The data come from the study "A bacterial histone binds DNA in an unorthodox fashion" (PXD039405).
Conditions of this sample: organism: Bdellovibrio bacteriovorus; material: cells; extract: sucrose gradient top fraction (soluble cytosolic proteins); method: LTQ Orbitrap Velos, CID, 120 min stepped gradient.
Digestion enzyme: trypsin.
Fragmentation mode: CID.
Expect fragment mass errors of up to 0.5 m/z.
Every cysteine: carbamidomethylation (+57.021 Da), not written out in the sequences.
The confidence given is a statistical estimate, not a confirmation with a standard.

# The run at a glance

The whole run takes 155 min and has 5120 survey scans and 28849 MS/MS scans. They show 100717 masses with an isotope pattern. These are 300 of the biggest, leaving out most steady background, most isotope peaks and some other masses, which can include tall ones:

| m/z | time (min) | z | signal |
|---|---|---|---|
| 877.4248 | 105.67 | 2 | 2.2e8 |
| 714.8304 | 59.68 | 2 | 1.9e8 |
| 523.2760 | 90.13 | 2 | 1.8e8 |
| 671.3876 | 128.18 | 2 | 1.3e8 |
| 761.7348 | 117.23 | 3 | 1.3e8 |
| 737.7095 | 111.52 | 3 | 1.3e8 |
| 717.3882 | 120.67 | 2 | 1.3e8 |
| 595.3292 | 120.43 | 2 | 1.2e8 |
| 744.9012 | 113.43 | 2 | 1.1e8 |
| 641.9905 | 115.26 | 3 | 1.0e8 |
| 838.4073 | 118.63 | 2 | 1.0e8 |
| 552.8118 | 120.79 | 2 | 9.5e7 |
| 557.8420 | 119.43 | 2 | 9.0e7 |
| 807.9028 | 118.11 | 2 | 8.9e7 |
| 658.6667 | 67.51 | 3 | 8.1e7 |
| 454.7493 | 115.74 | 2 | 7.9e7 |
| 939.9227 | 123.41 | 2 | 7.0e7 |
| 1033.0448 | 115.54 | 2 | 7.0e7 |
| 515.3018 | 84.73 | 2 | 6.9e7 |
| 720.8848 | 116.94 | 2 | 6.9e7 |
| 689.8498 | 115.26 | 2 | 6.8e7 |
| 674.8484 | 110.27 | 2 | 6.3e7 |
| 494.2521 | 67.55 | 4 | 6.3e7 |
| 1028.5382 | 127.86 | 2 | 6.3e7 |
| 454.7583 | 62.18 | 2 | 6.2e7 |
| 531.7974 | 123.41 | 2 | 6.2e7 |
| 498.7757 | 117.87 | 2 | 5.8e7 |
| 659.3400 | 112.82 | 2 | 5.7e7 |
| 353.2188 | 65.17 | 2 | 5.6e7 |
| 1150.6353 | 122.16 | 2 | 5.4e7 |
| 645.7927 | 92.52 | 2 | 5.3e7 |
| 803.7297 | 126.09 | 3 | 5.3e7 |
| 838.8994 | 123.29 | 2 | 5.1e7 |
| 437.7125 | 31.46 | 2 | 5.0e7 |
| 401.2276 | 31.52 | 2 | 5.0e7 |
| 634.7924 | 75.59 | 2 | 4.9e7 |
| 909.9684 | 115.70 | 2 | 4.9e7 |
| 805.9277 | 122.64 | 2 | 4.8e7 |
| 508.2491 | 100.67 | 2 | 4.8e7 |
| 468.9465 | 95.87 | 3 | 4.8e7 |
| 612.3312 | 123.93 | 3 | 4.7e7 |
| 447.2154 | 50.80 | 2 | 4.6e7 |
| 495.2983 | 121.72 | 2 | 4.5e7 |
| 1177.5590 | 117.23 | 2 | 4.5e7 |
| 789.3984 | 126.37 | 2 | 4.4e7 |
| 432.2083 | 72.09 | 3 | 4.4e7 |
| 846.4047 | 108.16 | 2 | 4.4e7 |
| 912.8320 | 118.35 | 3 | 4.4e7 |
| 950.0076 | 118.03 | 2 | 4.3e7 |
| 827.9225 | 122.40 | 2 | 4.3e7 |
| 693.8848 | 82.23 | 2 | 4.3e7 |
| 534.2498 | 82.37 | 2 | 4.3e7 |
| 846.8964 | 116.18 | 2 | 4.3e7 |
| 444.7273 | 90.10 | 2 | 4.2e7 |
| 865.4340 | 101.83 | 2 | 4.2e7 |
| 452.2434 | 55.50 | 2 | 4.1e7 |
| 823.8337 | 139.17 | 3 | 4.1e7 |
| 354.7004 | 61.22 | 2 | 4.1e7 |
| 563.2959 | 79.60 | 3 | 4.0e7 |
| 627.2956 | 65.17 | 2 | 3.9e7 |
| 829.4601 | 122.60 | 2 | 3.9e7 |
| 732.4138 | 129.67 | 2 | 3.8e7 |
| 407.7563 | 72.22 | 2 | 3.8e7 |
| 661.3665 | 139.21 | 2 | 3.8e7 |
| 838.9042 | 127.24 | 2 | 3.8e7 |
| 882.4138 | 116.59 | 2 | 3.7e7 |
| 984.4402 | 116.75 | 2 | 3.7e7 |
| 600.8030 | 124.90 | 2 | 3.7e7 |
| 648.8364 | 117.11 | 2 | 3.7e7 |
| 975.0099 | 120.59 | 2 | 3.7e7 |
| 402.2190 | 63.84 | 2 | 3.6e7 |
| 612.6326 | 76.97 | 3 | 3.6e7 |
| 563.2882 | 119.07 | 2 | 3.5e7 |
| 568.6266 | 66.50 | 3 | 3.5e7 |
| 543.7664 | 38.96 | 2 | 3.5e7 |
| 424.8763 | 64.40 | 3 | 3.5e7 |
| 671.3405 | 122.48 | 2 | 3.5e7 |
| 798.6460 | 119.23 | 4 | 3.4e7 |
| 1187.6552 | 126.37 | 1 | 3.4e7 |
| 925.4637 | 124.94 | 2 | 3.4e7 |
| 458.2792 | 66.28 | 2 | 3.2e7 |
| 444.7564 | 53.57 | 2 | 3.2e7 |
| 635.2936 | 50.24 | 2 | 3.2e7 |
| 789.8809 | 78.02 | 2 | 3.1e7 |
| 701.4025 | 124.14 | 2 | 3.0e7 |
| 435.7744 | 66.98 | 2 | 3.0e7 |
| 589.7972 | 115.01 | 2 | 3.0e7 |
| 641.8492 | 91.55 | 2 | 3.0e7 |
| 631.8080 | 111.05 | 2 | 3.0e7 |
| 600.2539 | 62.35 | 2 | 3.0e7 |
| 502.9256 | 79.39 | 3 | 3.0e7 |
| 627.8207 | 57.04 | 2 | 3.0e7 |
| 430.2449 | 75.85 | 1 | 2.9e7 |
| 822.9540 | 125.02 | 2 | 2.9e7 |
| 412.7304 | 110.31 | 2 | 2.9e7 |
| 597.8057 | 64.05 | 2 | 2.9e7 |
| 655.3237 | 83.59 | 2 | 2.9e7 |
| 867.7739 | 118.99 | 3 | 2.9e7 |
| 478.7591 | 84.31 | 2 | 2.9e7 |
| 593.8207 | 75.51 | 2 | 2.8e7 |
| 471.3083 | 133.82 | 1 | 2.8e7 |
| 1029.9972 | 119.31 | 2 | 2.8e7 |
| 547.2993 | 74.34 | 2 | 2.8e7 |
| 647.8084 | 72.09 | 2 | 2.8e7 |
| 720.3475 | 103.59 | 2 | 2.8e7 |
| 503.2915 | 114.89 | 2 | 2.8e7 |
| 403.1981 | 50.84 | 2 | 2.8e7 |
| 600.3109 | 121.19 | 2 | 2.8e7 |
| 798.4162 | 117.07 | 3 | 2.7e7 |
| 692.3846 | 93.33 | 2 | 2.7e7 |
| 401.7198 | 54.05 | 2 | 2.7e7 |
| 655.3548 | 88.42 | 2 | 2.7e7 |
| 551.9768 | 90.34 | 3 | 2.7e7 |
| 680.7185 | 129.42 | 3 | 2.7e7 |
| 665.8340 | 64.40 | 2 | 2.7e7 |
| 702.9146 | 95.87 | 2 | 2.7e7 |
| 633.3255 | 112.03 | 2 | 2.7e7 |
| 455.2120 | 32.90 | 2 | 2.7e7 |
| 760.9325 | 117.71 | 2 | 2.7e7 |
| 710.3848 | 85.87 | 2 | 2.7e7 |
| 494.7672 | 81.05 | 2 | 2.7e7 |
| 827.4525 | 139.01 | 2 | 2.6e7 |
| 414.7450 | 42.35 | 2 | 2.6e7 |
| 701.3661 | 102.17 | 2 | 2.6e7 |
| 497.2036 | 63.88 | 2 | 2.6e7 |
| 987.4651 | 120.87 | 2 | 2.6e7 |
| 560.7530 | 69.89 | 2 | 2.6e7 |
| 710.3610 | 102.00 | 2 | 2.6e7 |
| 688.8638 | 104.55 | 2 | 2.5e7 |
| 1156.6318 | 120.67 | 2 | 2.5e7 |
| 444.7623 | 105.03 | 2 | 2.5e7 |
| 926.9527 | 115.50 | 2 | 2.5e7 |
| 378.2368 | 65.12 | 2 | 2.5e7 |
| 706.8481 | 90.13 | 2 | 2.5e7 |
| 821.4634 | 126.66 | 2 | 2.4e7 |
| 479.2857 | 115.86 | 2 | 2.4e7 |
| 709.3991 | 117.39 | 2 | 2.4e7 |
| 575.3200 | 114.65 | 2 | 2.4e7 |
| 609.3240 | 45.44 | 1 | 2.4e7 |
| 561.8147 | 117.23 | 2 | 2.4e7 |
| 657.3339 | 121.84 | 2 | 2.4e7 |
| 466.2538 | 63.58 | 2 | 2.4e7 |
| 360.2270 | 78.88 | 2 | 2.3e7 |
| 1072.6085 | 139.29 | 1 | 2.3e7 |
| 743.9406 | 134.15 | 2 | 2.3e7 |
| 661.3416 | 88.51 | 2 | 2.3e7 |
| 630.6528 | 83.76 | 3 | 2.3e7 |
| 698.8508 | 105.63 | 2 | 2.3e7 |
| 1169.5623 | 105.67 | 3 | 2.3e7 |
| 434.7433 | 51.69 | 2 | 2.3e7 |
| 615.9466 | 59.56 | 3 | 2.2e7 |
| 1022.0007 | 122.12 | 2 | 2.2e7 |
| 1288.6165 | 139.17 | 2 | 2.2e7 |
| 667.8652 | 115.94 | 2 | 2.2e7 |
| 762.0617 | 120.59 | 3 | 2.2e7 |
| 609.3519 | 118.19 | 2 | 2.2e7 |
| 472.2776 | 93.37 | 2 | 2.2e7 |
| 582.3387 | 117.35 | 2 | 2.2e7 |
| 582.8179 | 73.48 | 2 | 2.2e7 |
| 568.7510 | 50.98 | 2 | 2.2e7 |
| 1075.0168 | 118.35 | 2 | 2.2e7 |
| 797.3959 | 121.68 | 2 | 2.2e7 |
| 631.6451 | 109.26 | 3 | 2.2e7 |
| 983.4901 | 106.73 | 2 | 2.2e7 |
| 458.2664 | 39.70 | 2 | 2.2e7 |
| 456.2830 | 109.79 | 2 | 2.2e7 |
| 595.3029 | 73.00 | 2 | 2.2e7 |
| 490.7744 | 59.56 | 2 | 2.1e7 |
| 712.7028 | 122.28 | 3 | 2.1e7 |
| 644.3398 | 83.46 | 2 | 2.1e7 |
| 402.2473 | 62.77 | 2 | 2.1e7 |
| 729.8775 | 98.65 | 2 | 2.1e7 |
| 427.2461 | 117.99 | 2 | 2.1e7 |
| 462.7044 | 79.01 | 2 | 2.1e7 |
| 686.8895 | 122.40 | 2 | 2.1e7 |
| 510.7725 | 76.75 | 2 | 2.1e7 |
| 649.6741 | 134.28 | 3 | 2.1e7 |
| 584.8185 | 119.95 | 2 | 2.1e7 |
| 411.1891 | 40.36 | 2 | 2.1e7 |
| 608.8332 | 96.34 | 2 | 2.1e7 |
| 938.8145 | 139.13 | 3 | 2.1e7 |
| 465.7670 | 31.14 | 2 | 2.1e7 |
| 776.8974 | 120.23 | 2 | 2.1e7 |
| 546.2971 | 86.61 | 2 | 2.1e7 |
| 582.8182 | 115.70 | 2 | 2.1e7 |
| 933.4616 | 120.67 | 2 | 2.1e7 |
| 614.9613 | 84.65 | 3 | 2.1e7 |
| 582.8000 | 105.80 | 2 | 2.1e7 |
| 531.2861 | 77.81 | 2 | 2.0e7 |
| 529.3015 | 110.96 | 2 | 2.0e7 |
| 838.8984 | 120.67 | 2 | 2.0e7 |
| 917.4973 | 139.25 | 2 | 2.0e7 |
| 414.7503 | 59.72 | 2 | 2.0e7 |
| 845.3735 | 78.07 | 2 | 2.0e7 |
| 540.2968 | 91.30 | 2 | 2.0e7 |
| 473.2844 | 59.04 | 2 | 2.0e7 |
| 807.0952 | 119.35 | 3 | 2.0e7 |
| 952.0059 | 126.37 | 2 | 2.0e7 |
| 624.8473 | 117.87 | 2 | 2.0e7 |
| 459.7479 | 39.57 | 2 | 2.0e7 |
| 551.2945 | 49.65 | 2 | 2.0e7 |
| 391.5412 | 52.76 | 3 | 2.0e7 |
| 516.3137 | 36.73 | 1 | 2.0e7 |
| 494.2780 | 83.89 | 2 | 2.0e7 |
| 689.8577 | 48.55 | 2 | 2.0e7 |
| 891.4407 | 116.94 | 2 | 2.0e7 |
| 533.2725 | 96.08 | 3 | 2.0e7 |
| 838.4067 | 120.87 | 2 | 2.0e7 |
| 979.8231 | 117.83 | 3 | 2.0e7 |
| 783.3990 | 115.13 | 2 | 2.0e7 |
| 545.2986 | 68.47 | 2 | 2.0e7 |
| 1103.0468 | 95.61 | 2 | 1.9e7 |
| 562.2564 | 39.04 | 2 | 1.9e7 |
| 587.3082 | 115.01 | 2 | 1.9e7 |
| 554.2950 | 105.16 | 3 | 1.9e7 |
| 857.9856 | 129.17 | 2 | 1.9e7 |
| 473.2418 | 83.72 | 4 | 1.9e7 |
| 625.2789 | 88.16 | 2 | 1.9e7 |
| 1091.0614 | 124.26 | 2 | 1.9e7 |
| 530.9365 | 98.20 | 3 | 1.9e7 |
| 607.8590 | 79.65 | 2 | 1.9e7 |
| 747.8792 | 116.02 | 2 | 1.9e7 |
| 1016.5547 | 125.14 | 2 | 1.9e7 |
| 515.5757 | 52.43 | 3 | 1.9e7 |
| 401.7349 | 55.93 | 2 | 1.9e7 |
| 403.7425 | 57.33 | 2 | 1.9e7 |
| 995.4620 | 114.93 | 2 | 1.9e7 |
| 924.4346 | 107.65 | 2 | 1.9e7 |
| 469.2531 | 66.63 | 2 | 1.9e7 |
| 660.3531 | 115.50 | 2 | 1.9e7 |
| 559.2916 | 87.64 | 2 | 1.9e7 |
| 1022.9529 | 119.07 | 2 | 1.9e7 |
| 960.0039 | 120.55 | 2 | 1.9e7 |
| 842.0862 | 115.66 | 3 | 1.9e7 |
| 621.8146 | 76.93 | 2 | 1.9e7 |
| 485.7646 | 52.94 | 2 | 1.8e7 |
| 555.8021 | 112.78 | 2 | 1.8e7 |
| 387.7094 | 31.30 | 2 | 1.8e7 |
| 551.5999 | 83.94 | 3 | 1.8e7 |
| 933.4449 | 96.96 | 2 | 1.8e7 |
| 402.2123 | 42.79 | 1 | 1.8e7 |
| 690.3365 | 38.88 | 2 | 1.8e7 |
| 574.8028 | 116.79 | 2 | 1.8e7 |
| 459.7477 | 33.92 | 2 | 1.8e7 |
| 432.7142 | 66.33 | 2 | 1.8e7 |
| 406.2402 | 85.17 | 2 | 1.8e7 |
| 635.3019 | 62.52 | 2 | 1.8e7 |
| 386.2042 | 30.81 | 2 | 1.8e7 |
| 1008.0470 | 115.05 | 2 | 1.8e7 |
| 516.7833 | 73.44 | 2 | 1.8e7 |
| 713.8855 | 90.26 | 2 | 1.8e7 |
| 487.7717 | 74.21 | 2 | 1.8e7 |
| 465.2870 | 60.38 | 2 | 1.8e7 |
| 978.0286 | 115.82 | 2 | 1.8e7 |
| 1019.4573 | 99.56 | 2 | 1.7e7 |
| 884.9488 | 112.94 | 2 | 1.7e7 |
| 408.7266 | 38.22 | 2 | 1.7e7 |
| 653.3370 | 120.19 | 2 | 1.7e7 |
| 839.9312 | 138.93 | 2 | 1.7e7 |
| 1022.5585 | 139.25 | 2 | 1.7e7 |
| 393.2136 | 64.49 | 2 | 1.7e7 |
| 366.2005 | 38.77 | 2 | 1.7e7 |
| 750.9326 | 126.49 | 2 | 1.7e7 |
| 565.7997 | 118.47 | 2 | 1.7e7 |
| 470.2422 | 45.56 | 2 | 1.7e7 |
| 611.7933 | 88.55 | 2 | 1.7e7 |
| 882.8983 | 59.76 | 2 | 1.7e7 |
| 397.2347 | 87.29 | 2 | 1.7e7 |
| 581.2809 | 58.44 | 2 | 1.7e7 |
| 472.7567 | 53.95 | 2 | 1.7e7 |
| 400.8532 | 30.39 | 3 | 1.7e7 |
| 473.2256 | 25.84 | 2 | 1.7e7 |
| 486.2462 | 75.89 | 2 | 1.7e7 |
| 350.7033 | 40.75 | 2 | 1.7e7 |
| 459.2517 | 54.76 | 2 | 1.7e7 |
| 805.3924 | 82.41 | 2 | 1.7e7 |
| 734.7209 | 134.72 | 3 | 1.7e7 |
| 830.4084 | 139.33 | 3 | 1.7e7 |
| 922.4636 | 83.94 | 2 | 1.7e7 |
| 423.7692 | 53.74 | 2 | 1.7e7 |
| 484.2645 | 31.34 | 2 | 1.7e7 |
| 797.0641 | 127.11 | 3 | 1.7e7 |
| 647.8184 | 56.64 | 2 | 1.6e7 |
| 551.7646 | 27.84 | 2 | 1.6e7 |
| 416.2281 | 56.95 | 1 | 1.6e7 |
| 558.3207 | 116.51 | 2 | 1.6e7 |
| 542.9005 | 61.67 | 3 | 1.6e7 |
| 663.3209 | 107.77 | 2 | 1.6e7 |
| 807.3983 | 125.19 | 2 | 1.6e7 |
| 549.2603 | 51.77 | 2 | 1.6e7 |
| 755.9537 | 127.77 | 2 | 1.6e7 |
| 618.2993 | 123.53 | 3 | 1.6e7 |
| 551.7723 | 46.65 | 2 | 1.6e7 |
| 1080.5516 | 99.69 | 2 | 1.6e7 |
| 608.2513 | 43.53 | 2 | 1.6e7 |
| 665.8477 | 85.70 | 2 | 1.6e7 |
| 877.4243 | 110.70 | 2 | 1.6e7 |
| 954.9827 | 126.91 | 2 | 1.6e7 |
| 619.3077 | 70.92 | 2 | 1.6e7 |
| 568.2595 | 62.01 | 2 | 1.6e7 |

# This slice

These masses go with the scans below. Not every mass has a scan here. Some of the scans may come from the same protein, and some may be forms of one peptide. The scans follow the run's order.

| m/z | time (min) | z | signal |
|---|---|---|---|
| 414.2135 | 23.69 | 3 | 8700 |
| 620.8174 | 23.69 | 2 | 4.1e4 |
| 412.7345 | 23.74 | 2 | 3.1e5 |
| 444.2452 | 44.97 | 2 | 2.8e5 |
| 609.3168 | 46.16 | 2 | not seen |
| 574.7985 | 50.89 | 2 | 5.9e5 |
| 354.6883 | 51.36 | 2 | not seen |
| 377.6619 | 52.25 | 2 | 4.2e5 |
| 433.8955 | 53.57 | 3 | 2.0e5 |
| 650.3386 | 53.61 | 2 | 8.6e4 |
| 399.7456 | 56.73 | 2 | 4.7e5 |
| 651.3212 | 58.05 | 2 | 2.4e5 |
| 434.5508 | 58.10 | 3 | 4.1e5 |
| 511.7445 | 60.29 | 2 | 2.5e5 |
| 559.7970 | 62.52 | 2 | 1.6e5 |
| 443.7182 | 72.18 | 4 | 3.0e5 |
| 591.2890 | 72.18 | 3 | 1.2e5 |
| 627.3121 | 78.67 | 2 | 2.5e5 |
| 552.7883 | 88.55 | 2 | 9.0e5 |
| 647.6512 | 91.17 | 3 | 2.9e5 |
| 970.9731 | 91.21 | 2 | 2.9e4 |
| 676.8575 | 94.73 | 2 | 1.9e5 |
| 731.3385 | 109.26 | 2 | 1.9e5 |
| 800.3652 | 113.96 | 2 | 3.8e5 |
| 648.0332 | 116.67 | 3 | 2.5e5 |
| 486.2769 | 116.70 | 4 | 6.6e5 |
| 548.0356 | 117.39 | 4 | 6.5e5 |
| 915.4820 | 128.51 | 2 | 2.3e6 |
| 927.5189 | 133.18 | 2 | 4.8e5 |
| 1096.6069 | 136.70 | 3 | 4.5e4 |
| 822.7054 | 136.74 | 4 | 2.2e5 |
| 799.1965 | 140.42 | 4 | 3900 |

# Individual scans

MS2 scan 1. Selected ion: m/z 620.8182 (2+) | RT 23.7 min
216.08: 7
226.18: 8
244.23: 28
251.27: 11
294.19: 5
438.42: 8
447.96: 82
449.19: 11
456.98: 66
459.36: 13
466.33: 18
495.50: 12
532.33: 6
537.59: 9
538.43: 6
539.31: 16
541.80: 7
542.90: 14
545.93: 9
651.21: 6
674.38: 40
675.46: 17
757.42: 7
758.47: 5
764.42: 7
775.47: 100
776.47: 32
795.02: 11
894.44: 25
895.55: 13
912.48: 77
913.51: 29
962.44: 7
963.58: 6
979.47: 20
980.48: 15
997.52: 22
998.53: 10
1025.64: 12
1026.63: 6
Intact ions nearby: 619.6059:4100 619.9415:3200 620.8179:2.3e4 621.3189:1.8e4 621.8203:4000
Ranking:
- NTLHTSQSQPK	99%
Source protein: Fibronectin type-III domain-containing protein (Bd3028, Q6MIW7)
Fragment assignments: 244.23 (y2+) | 459.36 (y4+) | 294.19 (y5++) | 674.38 (y6+) | 775.47 (y7+) | 912.48 (y8+) | 456.98 (y8++) | 1025.64 (y9+) | 216.08 (b2+) | 466.33 (b4+) | 997.52 (b9+) | 226.18 (y2-H2O+) | 757.42 (y7-H2O+) | 894.44 (y8-H2O+) | 447.96 (y8-H2O++) | 764.42 (b7-H2O+) | 979.47 (b9-H2O+) | 675.46 (y6+ 13C) | 776.47 (y7+ 13C) | 895.55 (y8-H2O+ 13C) | 913.51 (y8+ 13C) | 998.53 (b9+ 13C) | 1026.63 (y9+ 13C)

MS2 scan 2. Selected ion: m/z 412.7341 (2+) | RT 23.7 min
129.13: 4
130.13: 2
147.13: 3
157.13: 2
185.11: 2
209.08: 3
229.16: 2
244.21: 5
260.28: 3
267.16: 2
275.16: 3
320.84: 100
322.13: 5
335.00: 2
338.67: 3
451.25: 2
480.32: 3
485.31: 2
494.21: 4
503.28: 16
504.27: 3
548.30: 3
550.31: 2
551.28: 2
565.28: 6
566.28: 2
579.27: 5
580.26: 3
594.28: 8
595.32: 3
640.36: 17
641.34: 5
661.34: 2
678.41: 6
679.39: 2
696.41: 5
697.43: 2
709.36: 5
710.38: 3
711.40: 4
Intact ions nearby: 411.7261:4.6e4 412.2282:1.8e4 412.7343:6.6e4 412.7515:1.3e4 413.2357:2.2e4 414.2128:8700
Ranking:
- LAHEVGAK	99%
Source protein: Cysteine desulfurase (csdB, Q6MRA3)
Fragment assignments: 147.13 (y1+) | 275.16 (y3+) | 503.28 (y5+) | 640.36 (y6+) | 320.84 (y6++) | 711.40 (y7+) | 185.11 (b2+) | 322.13 (b3+) | 451.25 (b4+) | 550.31 (b5+) | 678.41 (b7+) | 129.13 (y1-H2O+) | 485.31 (y5-H2O+) | 157.13 (a2+) | 504.27 (y5+ 13C) | 641.34 (y6+ 13C) | 679.39 (b7+ 13C)

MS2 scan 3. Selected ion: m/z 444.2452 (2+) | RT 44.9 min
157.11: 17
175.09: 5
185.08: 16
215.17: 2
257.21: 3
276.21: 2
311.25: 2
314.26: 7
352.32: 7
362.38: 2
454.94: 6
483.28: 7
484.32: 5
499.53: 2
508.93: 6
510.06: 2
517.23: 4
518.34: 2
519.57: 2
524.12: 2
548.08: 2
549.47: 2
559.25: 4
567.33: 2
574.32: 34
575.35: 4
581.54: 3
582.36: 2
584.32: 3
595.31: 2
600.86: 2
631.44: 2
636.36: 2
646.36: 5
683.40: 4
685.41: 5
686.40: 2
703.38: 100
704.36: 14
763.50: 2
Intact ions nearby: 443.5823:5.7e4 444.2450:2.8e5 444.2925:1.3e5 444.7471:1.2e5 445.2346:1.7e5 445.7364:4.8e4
Ranking:
- AIEGLQEK	99%
Source protein: Ferric uptake regulation protein (fur, Q6MKF0)
Fragment assignments: 276.21 (y2+) | 517.23 (y4+) | 574.32 (y5+) | 703.38 (y6+) | 352.32 (y6++) | 185.08 (b2+) | 314.26 (b3+) | 484.32 (b5+) | 685.41 (y6-H2O+) | 595.31 (b6-NH3+) | 157.11 (a2+) | 584.32 (a6+) | 518.34 (y4+ 13C) | 575.35 (y5+ 13C) | 704.36 (y6+ 13C)

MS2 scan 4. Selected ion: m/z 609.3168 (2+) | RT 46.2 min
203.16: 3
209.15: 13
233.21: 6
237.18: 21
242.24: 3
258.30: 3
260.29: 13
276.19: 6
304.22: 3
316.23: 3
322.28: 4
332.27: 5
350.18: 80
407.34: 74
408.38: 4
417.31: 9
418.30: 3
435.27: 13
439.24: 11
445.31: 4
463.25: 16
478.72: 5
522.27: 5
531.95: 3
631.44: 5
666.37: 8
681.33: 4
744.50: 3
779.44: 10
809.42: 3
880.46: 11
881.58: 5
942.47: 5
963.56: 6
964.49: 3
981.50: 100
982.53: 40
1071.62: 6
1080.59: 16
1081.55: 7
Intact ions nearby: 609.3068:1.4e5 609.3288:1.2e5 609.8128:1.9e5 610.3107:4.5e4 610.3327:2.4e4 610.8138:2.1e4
Ranking:
- HVTAQELYEK	99%
Source protein: Ferric uptake regulation protein (fur, Q6MKF0)
Fragment assignments: 276.19 (y2+) | 439.24 (y3+) | 681.33 (y5+) | 809.42 (y6+) | 880.46 (y7+) | 981.50 (y8+) | 1080.59 (y9+) | 237.18 (b2+) | 666.37 (b6+) | 779.44 (b7+) | 942.47 (b8+) | 1071.62 (b9+) | 258.30 (y2-H2O+) | 963.56 (y8-H2O+) | 260.29 (b5-H2O++) | 209.15 (a2+) | 881.58 (y7+ 13C) | 982.53 (y8+ 13C) | 1081.55 (y9+ 13C)

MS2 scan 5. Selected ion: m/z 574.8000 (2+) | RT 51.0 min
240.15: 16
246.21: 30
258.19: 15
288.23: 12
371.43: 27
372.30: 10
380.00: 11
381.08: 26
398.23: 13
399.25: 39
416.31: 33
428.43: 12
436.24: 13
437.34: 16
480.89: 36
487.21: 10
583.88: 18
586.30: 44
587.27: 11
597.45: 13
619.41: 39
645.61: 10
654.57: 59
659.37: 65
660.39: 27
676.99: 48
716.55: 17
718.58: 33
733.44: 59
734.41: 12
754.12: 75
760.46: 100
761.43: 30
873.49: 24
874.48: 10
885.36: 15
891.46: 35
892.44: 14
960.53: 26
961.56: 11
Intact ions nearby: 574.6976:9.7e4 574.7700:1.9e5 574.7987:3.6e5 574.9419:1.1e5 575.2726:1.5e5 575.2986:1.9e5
Ranking:
- STSLTQDQIR	99%
Source protein: protein-secreting ATPase (Bd1596, Q6MMN0)
Fragment assignments: 288.23 (y2+) | 416.31 (y3+) | 659.37 (y5+) | 760.46 (y6+) | 873.49 (y7+) | 437.34 (y7++) | 960.53 (y8+) | 480.89 (y8++) | 733.44 (b7+) | 398.23 (y3-H2O+) | 399.25 (y3-NH3+) | 428.43 (y7-H2O++) | 258.19 (b3-H2O+) | 660.39 (y5+ 13C) | 734.41 (b7+ 13C) | 761.43 (y6+ 13C) | 874.48 (y7+ 13C) | 961.56 (y8+ 13C)

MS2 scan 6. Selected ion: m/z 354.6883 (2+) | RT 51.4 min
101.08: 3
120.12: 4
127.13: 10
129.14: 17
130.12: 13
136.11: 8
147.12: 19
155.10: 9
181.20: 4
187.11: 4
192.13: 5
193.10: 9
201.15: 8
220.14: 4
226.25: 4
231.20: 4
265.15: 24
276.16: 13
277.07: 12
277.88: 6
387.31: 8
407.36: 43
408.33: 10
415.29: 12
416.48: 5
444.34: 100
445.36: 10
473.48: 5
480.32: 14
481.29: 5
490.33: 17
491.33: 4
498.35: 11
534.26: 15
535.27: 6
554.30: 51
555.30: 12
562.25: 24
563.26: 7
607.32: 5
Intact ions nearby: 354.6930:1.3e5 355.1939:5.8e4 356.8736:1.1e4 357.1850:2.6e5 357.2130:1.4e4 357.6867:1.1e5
Ranking: not identified

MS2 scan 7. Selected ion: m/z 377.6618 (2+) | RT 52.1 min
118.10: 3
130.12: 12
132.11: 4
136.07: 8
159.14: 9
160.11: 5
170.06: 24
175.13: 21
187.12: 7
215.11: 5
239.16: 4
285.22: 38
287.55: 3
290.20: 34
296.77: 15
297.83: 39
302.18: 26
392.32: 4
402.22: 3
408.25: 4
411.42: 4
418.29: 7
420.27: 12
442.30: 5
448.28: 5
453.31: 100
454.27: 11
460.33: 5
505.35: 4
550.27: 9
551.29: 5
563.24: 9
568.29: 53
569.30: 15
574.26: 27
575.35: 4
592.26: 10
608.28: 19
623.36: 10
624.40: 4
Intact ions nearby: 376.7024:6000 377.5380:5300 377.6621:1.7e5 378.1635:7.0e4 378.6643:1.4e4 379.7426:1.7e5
Ranking: none found

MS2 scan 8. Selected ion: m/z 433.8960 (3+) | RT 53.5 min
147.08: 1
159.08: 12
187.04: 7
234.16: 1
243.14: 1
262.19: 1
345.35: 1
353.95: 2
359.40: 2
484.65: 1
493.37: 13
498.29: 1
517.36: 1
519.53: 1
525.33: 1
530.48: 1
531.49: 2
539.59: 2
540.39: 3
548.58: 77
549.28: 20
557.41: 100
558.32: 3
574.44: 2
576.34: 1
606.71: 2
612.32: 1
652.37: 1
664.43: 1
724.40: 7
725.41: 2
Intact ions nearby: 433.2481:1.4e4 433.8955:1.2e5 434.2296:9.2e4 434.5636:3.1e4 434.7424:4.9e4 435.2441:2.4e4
Ranking:
- SVQNFPEHITK	99%
Source protein: 3-dehydroquinate synthetase (aroB, Q6MHP3)
Fragment assignments: 724.40 (y6+) | 493.37 (y8++) | 557.41 (y9++) | 187.04 (b2+) | 159.08 (a2+) | 725.41 (y6+ 13C)

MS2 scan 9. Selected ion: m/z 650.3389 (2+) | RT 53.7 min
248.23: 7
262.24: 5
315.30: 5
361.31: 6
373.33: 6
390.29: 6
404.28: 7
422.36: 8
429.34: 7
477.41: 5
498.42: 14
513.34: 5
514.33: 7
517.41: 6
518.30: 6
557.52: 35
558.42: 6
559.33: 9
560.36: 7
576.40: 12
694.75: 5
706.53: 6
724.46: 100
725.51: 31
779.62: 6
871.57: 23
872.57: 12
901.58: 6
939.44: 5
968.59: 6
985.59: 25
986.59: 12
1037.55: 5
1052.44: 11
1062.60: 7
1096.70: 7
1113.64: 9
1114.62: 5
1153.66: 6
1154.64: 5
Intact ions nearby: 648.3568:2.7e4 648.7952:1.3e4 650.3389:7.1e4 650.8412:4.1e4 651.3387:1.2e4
Ranking:
- SVQNFPEHITK	99%
Source protein: 3-dehydroquinate synthetase (aroB, Q6MHP3)
Fragment assignments: 248.23 (y2+) | 361.31 (y3+) | 498.42 (y4+) | 724.46 (y6+) | 871.57 (y7+) | 985.59 (y8+) | 1113.64 (y9+) | 557.52 (y9++) | 315.30 (b3+) | 429.34 (b4+) | 576.40 (b5+) | 939.44 (b8+) | 1052.44 (b9+) | 1153.66 (b10+) | 706.53 (y6-H2O+) | 968.59 (y8-NH3+) | 1096.70 (y9-NH3+) | 559.33 (b5-NH3+) | 725.51 (y6+ 13C) | 872.57 (y7+ 13C) | 986.59 (y8+ 13C) | 1114.62 (y9+ 13C) | 1154.64 (b10+ 13C)

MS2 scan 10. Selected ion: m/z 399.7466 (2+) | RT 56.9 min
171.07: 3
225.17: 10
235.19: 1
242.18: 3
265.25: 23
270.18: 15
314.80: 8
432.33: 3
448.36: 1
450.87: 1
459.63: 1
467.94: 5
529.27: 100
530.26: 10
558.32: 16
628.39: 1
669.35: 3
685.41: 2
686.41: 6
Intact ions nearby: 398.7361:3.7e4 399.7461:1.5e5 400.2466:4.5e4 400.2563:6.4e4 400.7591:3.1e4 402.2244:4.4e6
Ranking:
- LGVPGTVR	90%
Source protein: Cysteine desulfurase (csdB, Q6MRA3)
Fragment assignments: 432.33 (y4+) | 529.27 (y5+) | 265.25 (y5++) | 628.39 (y6+) | 314.80 (y6++) | 685.41 (y7+) | 171.07 (b2+) | 270.18 (b3+) | 242.18 (a3+) | 530.26 (y5+ 13C)

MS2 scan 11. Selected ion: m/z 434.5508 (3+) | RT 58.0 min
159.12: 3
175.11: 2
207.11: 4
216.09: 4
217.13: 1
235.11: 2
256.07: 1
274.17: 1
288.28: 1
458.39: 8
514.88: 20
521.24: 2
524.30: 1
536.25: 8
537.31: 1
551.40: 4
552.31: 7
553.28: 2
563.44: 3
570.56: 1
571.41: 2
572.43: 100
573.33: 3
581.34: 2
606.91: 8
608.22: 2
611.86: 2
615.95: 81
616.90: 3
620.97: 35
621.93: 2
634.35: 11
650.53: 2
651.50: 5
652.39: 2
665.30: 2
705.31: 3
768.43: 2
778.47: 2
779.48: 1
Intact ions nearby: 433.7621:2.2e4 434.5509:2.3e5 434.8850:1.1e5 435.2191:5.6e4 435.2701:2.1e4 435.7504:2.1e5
Ranking:
- ASDIHIEPYEK	99%
Source protein: protein-secreting ATPase (Bd1596, Q6MMN0)
Fragment assignments: 536.25 (y4+) | 665.30 (y5+) | 458.39 (y7++) | 514.88 (y8++) | 572.43 (y9++) | 615.95 (y10++) | 159.12 (b2+) | 563.44 (y9-H2O++) | 606.91 (y10-H2O++) | 537.31 (y4+ 13C)

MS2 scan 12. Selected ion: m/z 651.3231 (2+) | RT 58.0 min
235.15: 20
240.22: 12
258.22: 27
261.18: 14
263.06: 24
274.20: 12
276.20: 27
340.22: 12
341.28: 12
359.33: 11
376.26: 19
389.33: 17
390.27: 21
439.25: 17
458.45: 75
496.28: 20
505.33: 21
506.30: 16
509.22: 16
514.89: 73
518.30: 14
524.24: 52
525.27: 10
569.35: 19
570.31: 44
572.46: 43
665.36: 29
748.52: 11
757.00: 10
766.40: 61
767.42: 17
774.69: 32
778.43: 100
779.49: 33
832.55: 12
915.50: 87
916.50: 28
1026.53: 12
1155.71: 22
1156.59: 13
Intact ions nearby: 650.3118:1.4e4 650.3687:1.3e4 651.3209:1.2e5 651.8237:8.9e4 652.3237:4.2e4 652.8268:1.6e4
Same neutral mass as scan 11, at another charge and at about the same time. Recurring here: that scan's y5+, y7++, y8++ and y9++.
Ranking:
- ASDIHIEPYEK	99%
Source protein: protein-secreting ATPase (Bd1596, Q6MMN0)
Fragment assignments: 276.20 (y2+) | 439.25 (y3+) | 665.36 (y5+) | 778.43 (y6+) | 915.50 (y7+) | 458.45 (y7++) | 514.89 (y8++) | 572.46 (y9++) | 274.20 (b3+) | 524.24 (b5+) | 766.40 (b7+) | 1026.53 (b9+) | 1155.71 (b10+) | 258.22 (y2-H2O+) | 518.30 (y4-H2O+) | 496.28 (a5+) | 525.27 (b5+ 13C) | 767.42 (b7+ 13C) | 779.49 (y6+ 13C) | 916.50 (y7+ 13C) | 1156.59 (b10+ 13C)

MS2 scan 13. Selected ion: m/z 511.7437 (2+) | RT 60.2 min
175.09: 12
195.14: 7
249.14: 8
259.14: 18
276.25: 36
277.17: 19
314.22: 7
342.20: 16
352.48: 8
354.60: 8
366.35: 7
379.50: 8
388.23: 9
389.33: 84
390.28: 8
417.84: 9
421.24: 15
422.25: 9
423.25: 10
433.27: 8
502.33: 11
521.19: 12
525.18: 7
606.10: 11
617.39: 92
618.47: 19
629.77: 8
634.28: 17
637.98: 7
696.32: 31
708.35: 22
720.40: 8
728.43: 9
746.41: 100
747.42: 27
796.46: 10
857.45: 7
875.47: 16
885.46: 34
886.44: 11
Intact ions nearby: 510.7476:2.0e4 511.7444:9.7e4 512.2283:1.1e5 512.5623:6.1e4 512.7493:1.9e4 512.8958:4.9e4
Ranking:
- M(+15.99)EEDILTR	99%
Source protein: protein-secreting ATPase (Bd1596, Q6MMN0)
Fragment assignments: 175.09 (y1+) | 276.25 (y2+) | 389.33 (y3+) | 502.33 (y4+) | 617.39 (y5+) | 746.41 (y6+) | 875.47 (y7+) | 277.17 (b2+) | 521.19 (b4+) | 634.28 (b5+) | 728.43 (y6-H2O+) | 857.45 (y7-H2O+) | 388.23 (b3-H2O+) | 249.14 (a2+) | 259.14 (b2-H2O+ or y2-NH3+) | 390.28 (y3+ 13C) | 618.47 (y5+ 13C)

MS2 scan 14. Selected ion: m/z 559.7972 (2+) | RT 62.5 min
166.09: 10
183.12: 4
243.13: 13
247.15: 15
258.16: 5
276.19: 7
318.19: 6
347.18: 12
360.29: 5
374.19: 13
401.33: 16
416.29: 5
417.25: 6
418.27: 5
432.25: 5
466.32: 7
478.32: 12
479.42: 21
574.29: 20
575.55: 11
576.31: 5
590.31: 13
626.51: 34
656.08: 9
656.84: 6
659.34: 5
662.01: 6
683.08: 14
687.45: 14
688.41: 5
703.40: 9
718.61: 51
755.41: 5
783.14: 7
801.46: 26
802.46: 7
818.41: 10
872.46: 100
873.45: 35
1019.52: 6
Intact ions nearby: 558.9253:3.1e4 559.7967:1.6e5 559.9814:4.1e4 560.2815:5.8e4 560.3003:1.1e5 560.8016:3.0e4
Ranking:
- VM(+15.99)ANLNIAEK	99%
Source protein: protein-secreting ATPase (Bd1596, Q6MMN0)
Fragment assignments: 276.19 (y2+) | 347.18 (y3+) | 574.29 (y5+) | 687.45 (y6+) | 801.46 (y7+) | 401.33 (y7++) | 872.46 (y8+) | 1019.52 (y9+) | 247.15 (b2+) | 318.19 (b3+) | 432.25 (b4+) | 659.34 (b6+) | 258.16 (y2-H2O+) | 755.41 (b7-NH3+) | 688.41 (y6+ 13C) | 802.46 (y7+ 13C) | 873.45 (y8+ 13C)

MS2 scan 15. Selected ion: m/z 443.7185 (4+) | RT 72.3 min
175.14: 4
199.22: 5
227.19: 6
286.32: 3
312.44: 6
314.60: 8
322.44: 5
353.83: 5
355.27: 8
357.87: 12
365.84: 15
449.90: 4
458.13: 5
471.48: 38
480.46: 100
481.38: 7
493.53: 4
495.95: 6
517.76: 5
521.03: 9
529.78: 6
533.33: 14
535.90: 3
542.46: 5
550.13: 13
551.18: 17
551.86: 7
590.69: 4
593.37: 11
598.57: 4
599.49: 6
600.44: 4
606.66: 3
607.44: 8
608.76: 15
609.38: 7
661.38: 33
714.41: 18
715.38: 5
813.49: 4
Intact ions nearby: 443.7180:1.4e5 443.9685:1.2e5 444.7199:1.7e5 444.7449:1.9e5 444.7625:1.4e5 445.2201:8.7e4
Ranking:
- GAHYLGDVATGHFEAAR	98%
Source protein: Cysteine desulfurase (csdB, Q6MRA3)
Fragment assignments: 175.14 (y1+) | 593.37 (y5+) | 365.84 (y6++) | 480.46 (y9++) | 529.78 (y10++) | 542.46 (b5+) | 599.49 (b6+) | 714.41 (b7+) | 357.87 (b7++) | 813.49 (b8+) | 493.53 (b10++) | 533.33 (b16+++) | 471.48 (y9-H2O++) | 521.03 (y10-H2O++) | 715.38 (b7+ 13C)

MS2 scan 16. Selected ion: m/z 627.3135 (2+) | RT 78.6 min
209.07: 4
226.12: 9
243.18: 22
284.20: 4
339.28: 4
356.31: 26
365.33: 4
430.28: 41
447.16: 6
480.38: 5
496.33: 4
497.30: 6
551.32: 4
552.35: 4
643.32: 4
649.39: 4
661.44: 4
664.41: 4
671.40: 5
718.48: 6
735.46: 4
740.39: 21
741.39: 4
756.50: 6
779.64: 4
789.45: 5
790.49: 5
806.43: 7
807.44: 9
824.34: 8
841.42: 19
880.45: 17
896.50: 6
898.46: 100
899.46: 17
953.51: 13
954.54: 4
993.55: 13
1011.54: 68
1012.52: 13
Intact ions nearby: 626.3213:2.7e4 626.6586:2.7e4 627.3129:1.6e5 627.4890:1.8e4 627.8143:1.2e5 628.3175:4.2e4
Ranking:
- NQIGTFYPADK	99%
Source protein: 3-dehydroquinate synthetase (aroB, Q6MHP3)
Fragment assignments: 430.28 (y4+) | 740.39 (y6+) | 841.42 (y7+) | 898.46 (y8+) | 1011.54 (y9+) | 243.18 (b2+) | 356.31 (b3+) | 661.44 (b6+) | 880.45 (y8-H2O+) | 993.55 (y9-H2O+) | 226.12 (b2-NH3+) | 339.28 (b3-NH3+) | 496.33 (b5-H2O+) | 497.30 (b5-NH3+) | 643.32 (b6-H2O+) | 806.43 (b7-H2O+) | 807.44 (b7-NH3+) | 741.39 (y6+ 13C) | 899.46 (y8+ 13C) | 1012.52 (y9+ 13C)

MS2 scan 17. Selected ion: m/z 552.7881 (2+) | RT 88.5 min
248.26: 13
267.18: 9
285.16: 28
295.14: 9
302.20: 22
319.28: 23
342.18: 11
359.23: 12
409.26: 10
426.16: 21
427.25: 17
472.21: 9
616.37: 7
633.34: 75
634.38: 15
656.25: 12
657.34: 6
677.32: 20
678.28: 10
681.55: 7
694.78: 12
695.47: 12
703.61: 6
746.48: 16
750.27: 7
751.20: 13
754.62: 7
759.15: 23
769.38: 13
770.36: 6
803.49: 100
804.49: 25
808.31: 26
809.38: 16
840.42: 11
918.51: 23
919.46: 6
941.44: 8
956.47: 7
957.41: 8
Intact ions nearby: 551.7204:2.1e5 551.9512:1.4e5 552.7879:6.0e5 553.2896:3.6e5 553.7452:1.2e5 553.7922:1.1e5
Ranking:
- WDGINSLATK	99%
Source protein: Uncharacterized protein (Bd3774, Q6MGZ1)
Fragment assignments: 248.26 (y2+) | 319.28 (y3+) | 633.34 (y6+) | 746.48 (y7+) | 803.49 (y8+) | 918.51 (y9+) | 302.20 (b2+) | 359.23 (b3+) | 472.21 (b4+) | 616.37 (y6-NH3+) | 342.18 (b3-NH3+) | 656.25 (b6-NH3+) | 769.38 (b7-NH3+) | 840.42 (b8-NH3+) | 941.44 (b9-NH3+) | 634.38 (y6+ 13C) | 657.34 (b6-NH3+ 13C) | 770.36 (b7-NH3+ 13C) | 804.49 (y8+ 13C) | 919.46 (y9+ 13C)

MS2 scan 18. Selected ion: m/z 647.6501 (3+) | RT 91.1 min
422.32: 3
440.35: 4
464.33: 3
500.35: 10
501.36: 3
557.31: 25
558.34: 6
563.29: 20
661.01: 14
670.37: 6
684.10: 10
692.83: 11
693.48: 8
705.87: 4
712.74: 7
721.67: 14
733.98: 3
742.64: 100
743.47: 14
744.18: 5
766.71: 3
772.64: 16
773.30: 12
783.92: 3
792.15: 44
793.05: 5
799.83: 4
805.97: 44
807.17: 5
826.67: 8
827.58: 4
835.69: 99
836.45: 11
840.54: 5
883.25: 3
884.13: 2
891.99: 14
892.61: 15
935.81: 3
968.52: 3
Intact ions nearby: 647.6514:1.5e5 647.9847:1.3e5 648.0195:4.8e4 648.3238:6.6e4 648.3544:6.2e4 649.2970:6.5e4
Ranking:
- ASLSVYNNREDIDSMVK	99%
Source protein: Cysteine desulfurase (csdB, Q6MRA3)
Fragment assignments: 464.33 (y4+) | 661.01 (y11++) | 742.64 (y12++) | 792.15 (y13++) | 835.69 (y14++) | 557.31 (y14+++) | 891.99 (y15++) | 440.35 (b5-H2O+)

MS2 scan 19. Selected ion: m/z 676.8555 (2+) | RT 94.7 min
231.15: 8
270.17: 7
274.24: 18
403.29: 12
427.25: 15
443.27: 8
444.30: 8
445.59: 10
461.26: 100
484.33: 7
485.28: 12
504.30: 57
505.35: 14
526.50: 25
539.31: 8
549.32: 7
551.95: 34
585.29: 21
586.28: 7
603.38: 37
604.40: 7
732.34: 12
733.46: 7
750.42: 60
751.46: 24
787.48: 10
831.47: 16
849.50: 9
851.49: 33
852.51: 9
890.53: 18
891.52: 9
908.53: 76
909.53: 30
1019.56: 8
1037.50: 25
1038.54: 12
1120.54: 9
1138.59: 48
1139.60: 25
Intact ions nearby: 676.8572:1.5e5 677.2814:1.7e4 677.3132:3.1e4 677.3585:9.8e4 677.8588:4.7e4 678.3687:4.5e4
Ranking:
- TLTEGTFVTEVR	99%
Source protein: Ferric uptake regulation protein (fur, Q6MKF0)
Fragment assignments: 274.24 (y2+) | 403.29 (y3+) | 504.30 (y4+) | 750.42 (y6+) | 851.49 (y7+) | 908.53 (y8+) | 1037.50 (y9+) | 1138.59 (y10+) | 849.50 (b8+) | 890.53 (y8-H2O+) | 1019.56 (y9-H2O+) | 1120.54 (y10-H2O+) | 427.25 (b4-H2O+) | 484.33 (b5-H2O+) | 485.28 (b5-NH3+) | 585.29 (b6-H2O+) | 732.34 (b7-H2O+) | 831.47 (b8-H2O+) | 603.38 (y5+ or b6+) | 505.35 (y4+ 13C) | 751.46 (y6+ 13C) | 852.51 (y7+ 13C) | 909.53 (y8+ 13C) | 1038.54 (y9+ 13C) | 1139.60 (y10+ 13C)

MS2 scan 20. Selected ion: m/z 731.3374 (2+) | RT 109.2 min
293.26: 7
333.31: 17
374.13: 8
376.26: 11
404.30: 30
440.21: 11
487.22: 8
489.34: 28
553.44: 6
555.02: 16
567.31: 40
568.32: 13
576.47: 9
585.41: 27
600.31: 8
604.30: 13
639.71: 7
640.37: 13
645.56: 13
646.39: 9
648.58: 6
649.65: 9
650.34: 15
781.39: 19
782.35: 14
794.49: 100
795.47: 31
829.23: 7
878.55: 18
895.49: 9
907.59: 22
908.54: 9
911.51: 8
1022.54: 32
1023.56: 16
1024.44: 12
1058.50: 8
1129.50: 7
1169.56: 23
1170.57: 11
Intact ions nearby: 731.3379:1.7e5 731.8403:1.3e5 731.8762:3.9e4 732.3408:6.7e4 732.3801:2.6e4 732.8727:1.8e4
Ranking:
- YEM(+15.99)DLLNYATGR	99%
Source protein: Cysteine desulfurase (csdB, Q6MRA3)
Fragment assignments: 333.31 (y3+) | 404.30 (y4+) | 567.31 (y5+) | 794.49 (y7+) | 907.59 (y8+) | 1022.54 (y9+) | 1169.56 (y10+) | 585.41 (y10++) | 293.26 (b2+) | 440.21 (b3+) | 781.39 (b6+) | 895.49 (b7+) | 1058.50 (b8+) | 1129.50 (b9+) | 576.47 (y10-H2O++) | 650.34 (b5-H2O+) | 640.37 (a5+) | 568.32 (y5+ 13C) | 795.47 (y7+ 13C) | 908.54 (y8+ 13C) | 1023.56 (y9+ 13C) | 1170.57 (y10+ 13C)

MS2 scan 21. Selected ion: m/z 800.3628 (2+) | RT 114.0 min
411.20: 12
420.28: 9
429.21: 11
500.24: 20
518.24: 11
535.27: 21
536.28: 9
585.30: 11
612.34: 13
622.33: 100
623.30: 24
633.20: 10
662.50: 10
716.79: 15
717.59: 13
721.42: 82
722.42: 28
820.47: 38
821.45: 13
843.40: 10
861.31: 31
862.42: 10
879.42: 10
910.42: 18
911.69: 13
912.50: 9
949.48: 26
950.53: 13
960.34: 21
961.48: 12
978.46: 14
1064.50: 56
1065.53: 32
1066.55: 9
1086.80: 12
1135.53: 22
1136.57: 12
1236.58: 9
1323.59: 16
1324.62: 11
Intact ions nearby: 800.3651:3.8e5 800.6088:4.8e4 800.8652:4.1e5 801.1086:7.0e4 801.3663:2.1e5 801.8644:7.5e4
Ranking:
- EFSTADEVVSDLCK	99%
Source protein: protein-secreting ATPase (Bd1596, Q6MMN0)
Fragment assignments: 420.28 (y3+) | 535.27 (y4+) | 622.33 (y5+) | 721.42 (y6+) | 820.47 (y7+) | 411.20 (y7++) | 949.48 (y8+) | 1064.50 (y9+) | 1135.53 (y10+) | 1236.58 (y11+) | 1323.59 (y12+) | 662.50 (y12++) | 536.28 (b5+) | 879.42 (b8+) | 978.46 (b9+) | 633.20 (b6-H2O+) | 861.31 (b8-H2O+) | 518.24 (b5-H2O+ or y4-NH3+) | 722.42 (y6+ 13C) | 821.45 (y7+ 13C) | 862.42 (b8-H2O+ 13C) | 950.53 (y8+ 13C) | 1136.57 (y10+ 13C) | 1324.62 (y12+ 13C)

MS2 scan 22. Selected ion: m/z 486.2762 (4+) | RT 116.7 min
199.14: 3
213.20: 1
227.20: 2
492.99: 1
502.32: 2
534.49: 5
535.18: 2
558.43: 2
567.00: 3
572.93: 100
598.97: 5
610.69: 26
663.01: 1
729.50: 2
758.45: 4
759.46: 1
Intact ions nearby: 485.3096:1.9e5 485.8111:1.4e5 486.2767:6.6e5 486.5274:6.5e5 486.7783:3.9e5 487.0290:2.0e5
Ranking:
- LLDYIKPDFVHVLANGK	90%
Source protein: Iron-regulated ABC transporter ATPase subunit SufC (sufC, Q6MRA5)
Fragment assignments: 598.97 (y11++) | 534.49 (y14+++) | 572.93 (y15+++) | 610.69 (y16+++) | 227.20 (b2+) | 199.14 (a2+)

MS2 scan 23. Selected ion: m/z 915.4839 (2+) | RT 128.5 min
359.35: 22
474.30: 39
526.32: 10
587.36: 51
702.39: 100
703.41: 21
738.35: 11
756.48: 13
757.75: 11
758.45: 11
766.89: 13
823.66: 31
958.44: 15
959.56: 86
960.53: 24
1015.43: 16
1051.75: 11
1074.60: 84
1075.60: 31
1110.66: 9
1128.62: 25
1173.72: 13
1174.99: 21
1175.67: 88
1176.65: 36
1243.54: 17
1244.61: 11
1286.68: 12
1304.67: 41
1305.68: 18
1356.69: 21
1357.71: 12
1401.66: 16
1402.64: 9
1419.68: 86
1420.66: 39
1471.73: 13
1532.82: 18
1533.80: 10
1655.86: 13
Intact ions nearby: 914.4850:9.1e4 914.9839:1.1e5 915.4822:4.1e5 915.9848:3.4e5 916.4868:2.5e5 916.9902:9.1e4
Ranking:
- LALLDETDSGLDIDALR	99%
Source protein: Iron-regulated ABC transporter ATPase subunit SufC (sufC, Q6MRA5)
Fragment assignments: 359.35 (y3+) | 474.30 (y4+) | 587.36 (y5+) | 702.39 (y6+) | 959.56 (y9+) | 1074.60 (y10+) | 1175.67 (y11+) | 1304.67 (y12+) | 1419.68 (y13+) | 1532.82 (y14+) | 766.89 (y14++) | 823.66 (y15++) | 526.32 (b5+) | 756.48 (b7+) | 958.44 (b9+) | 1015.43 (b10+) | 1128.62 (b11+) | 1243.54 (b12+) | 1356.69 (b13+) | 1471.73 (b14+) | 1655.86 (b16+) | 1286.68 (y12-H2O+) | 1401.66 (y13-H2O+) | 738.35 (b7-H2O+) | 1110.66 (b11-H2O+) | 703.41 (y6+ 13C) | 960.53 (y9+ 13C) | 1075.60 (y10+ 13C) | 1176.65 (y11+ 13C) | 1244.61 (b12+ 13C) | 1305.68 (y12+ 13C) | 1357.71 (b13+ 13C) | 1420.66 (y13+ 13C) | 1533.80 (y14+ 13C)

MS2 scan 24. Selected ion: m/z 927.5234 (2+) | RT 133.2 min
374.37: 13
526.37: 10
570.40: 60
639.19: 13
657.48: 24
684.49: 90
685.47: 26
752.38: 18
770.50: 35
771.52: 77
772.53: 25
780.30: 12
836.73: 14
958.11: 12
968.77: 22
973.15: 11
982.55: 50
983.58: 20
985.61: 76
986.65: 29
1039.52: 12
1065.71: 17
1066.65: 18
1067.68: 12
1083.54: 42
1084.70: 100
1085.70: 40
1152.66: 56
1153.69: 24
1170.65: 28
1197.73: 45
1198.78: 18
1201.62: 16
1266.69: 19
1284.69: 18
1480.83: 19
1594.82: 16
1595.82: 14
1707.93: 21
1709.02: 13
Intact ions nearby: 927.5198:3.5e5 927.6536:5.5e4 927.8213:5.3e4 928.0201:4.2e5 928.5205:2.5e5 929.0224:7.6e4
Ranking:
- EDADLLIVLTSNPVNLK	90%
Source protein: protein-secreting ATPase (Bd1596, Q6MMN0)
Fragment assignments: 374.37 (y3+) | 570.40 (y5+) | 684.49 (y6+) | 771.52 (y7+) | 985.61 (y9+) | 1084.70 (y10+) | 1197.73 (y11+) | 657.48 (b6+) | 770.50 (b7+) | 982.55 (b9+) | 1083.54 (b10+) | 1170.65 (b11+) | 1284.69 (b12+) | 1480.83 (b14+) | 1594.82 (b15+) | 1707.93 (b16+) | 1066.65 (y10-H2O+) | 526.37 (b5-H2O+) | 639.19 (b6-H2O+) | 752.38 (b7-H2O+) | 1065.71 (b10-H2O+) | 1152.66 (b11-H2O+) | 1266.69 (b12-H2O+) | 685.47 (y6+ 13C) | 772.53 (y7+ 13C) | 983.58 (b9+ 13C) | 986.65 (y9+ 13C) | 1085.70 (y10+ 13C) | 1153.69 (b11-H2O+ 13C) | 1198.78 (y11+ 13C) | 1595.82 (b15+ 13C) | 1709.02 (b16+ 13C)

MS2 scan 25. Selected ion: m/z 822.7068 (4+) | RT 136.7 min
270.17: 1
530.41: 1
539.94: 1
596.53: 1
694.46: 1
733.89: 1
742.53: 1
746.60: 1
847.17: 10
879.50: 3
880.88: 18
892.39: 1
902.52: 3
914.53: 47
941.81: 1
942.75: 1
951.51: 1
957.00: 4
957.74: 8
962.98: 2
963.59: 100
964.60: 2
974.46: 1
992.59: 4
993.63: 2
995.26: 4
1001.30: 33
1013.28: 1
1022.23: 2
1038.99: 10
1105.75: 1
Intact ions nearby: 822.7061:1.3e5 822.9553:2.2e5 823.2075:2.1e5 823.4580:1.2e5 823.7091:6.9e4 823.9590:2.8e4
Ranking:
- SSLLFTTELPRPADLGEELLLIHDEILPR	90%
Source protein: 3-dehydroquinate synthetase (aroB, Q6MHP3)
Fragment assignments: 1022.23 (y18++) | 847.17 (y22+++) | 963.59 (y25+++) | 1001.30 (y26+++) | 880.88 (y15++ or y23+++) | 914.53 (b17++ or y24+++) | 1038.99 (y27+++ or b28+++)

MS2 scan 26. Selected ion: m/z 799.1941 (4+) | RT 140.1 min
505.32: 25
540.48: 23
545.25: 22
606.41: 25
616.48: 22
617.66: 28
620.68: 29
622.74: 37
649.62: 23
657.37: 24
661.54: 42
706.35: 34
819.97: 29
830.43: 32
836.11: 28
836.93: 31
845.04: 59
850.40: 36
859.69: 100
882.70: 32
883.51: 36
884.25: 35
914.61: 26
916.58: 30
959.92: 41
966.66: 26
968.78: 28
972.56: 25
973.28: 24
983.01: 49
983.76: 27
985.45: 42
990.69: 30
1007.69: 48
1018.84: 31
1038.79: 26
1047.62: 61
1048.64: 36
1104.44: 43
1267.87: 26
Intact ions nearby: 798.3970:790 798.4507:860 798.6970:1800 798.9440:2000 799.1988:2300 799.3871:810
Ranking: none found

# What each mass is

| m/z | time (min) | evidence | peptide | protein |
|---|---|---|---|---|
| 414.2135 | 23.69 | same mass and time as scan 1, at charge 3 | NTLHTSQSQPK | Fibronectin type-III domain-containing protein (Q6MIW7) |
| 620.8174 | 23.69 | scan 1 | NTLHTSQSQPK | Fibronectin type-III domain-containing protein (Q6MIW7) |
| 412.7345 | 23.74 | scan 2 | LAHEVGAK | csdB |
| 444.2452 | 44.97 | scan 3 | AIEGLQEK | fur |
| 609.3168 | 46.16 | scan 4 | HVTAQELYEK | fur |
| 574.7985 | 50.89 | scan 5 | STSLTQDQIR | protein-secreting ATPase (Q6MMN0) |
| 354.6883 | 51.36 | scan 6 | unassigned | - |
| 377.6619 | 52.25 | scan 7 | unassigned | - |
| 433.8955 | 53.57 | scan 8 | SVQNFPEHITK | aroB |
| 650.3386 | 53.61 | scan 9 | SVQNFPEHITK | aroB |
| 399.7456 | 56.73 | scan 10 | LGVPGTVR | csdB |
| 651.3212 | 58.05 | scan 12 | ASDIHIEPYEK | protein-secreting ATPase (Q6MMN0) |
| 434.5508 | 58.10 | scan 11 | ASDIHIEPYEK | protein-secreting ATPase (Q6MMN0) |
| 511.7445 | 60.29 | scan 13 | M(+15.99)EEDILTR | protein-secreting ATPase (Q6MMN0) |
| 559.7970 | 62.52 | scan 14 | VM(+15.99)ANLNIAEK | protein-secreting ATPase (Q6MMN0) |
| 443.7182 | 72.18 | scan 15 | GAHYLGDVATGHFEAAR | csdB |
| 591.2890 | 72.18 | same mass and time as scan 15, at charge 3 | GAHYLGDVATGHFEAAR | csdB |
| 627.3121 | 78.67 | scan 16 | NQIGTFYPADK | aroB |
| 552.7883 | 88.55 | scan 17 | WDGINSLATK | Uncharacterized protein (Q6MGZ1) |
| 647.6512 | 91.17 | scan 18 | ASLSVYNNREDIDSMVK | csdB |
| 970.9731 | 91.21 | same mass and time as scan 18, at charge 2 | ASLSVYNNREDIDSMVK | csdB |
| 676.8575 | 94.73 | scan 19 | TLTEGTFVTEVR | fur |
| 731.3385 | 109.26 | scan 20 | YEM(+15.99)DLLNYATGR | csdB |
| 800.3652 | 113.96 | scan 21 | EFSTADEVVSDLCK | protein-secreting ATPase (Q6MMN0) |
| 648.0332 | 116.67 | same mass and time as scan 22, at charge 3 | LLDYIKPDFVHVLANGK | sufC |
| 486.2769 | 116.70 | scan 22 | LLDYIKPDFVHVLANGK | sufC |
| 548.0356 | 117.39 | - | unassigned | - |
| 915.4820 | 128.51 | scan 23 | LALLDETDSGLDIDALR | sufC |
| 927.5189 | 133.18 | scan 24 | EDADLLIVLTSNPVNLK | protein-secreting ATPase (Q6MMN0) |
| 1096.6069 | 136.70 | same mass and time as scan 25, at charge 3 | SSLLFTTELPRPADLGEELLLIHDEILPR | aroB |
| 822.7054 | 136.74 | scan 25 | SSLLFTTELPRPADLGEELLLIHDEILPR | aroB |
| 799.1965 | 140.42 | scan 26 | unassigned | - |

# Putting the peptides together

- Scans 2, 10, 15, 18 and 20: 5 peptides of Cysteine desulfurase (csdB, Q6MRA3). These scans cover residues 60-76, 192-199, 307-318 and 375-399 of its 409 residues.
- Scans 3, 4 and 19: 3 peptides of Ferric uptake regulation protein (fur, Q6MKF0). These scans cover residues 57-66, 85-96 and 130-137 of its 165 residues.
- Scans 5, 11, 12, 13, 14, 21 and 24: 6 peptides of protein-secreting ATPase (Bd1596, Q6MMN0). These scans cover residues 13-22, 44-57, 95-111, 195-205, 237-246 and 305-312 of its 564 residues.
- Scans 8, 9, 16 and 25: 3 peptides of 3-dehydroquinate synthetase (aroB, Q6MHP3). These scans cover residues 4-32, 58-68 and 136-146 of its 189 residues.
- Scans 22 and 23: 2 peptides of Iron-regulated ABC transporter ATPase subunit SufC (sufC, Q6MRA5). These scans cover residues 172-188 and 213-229 of its 252 residues.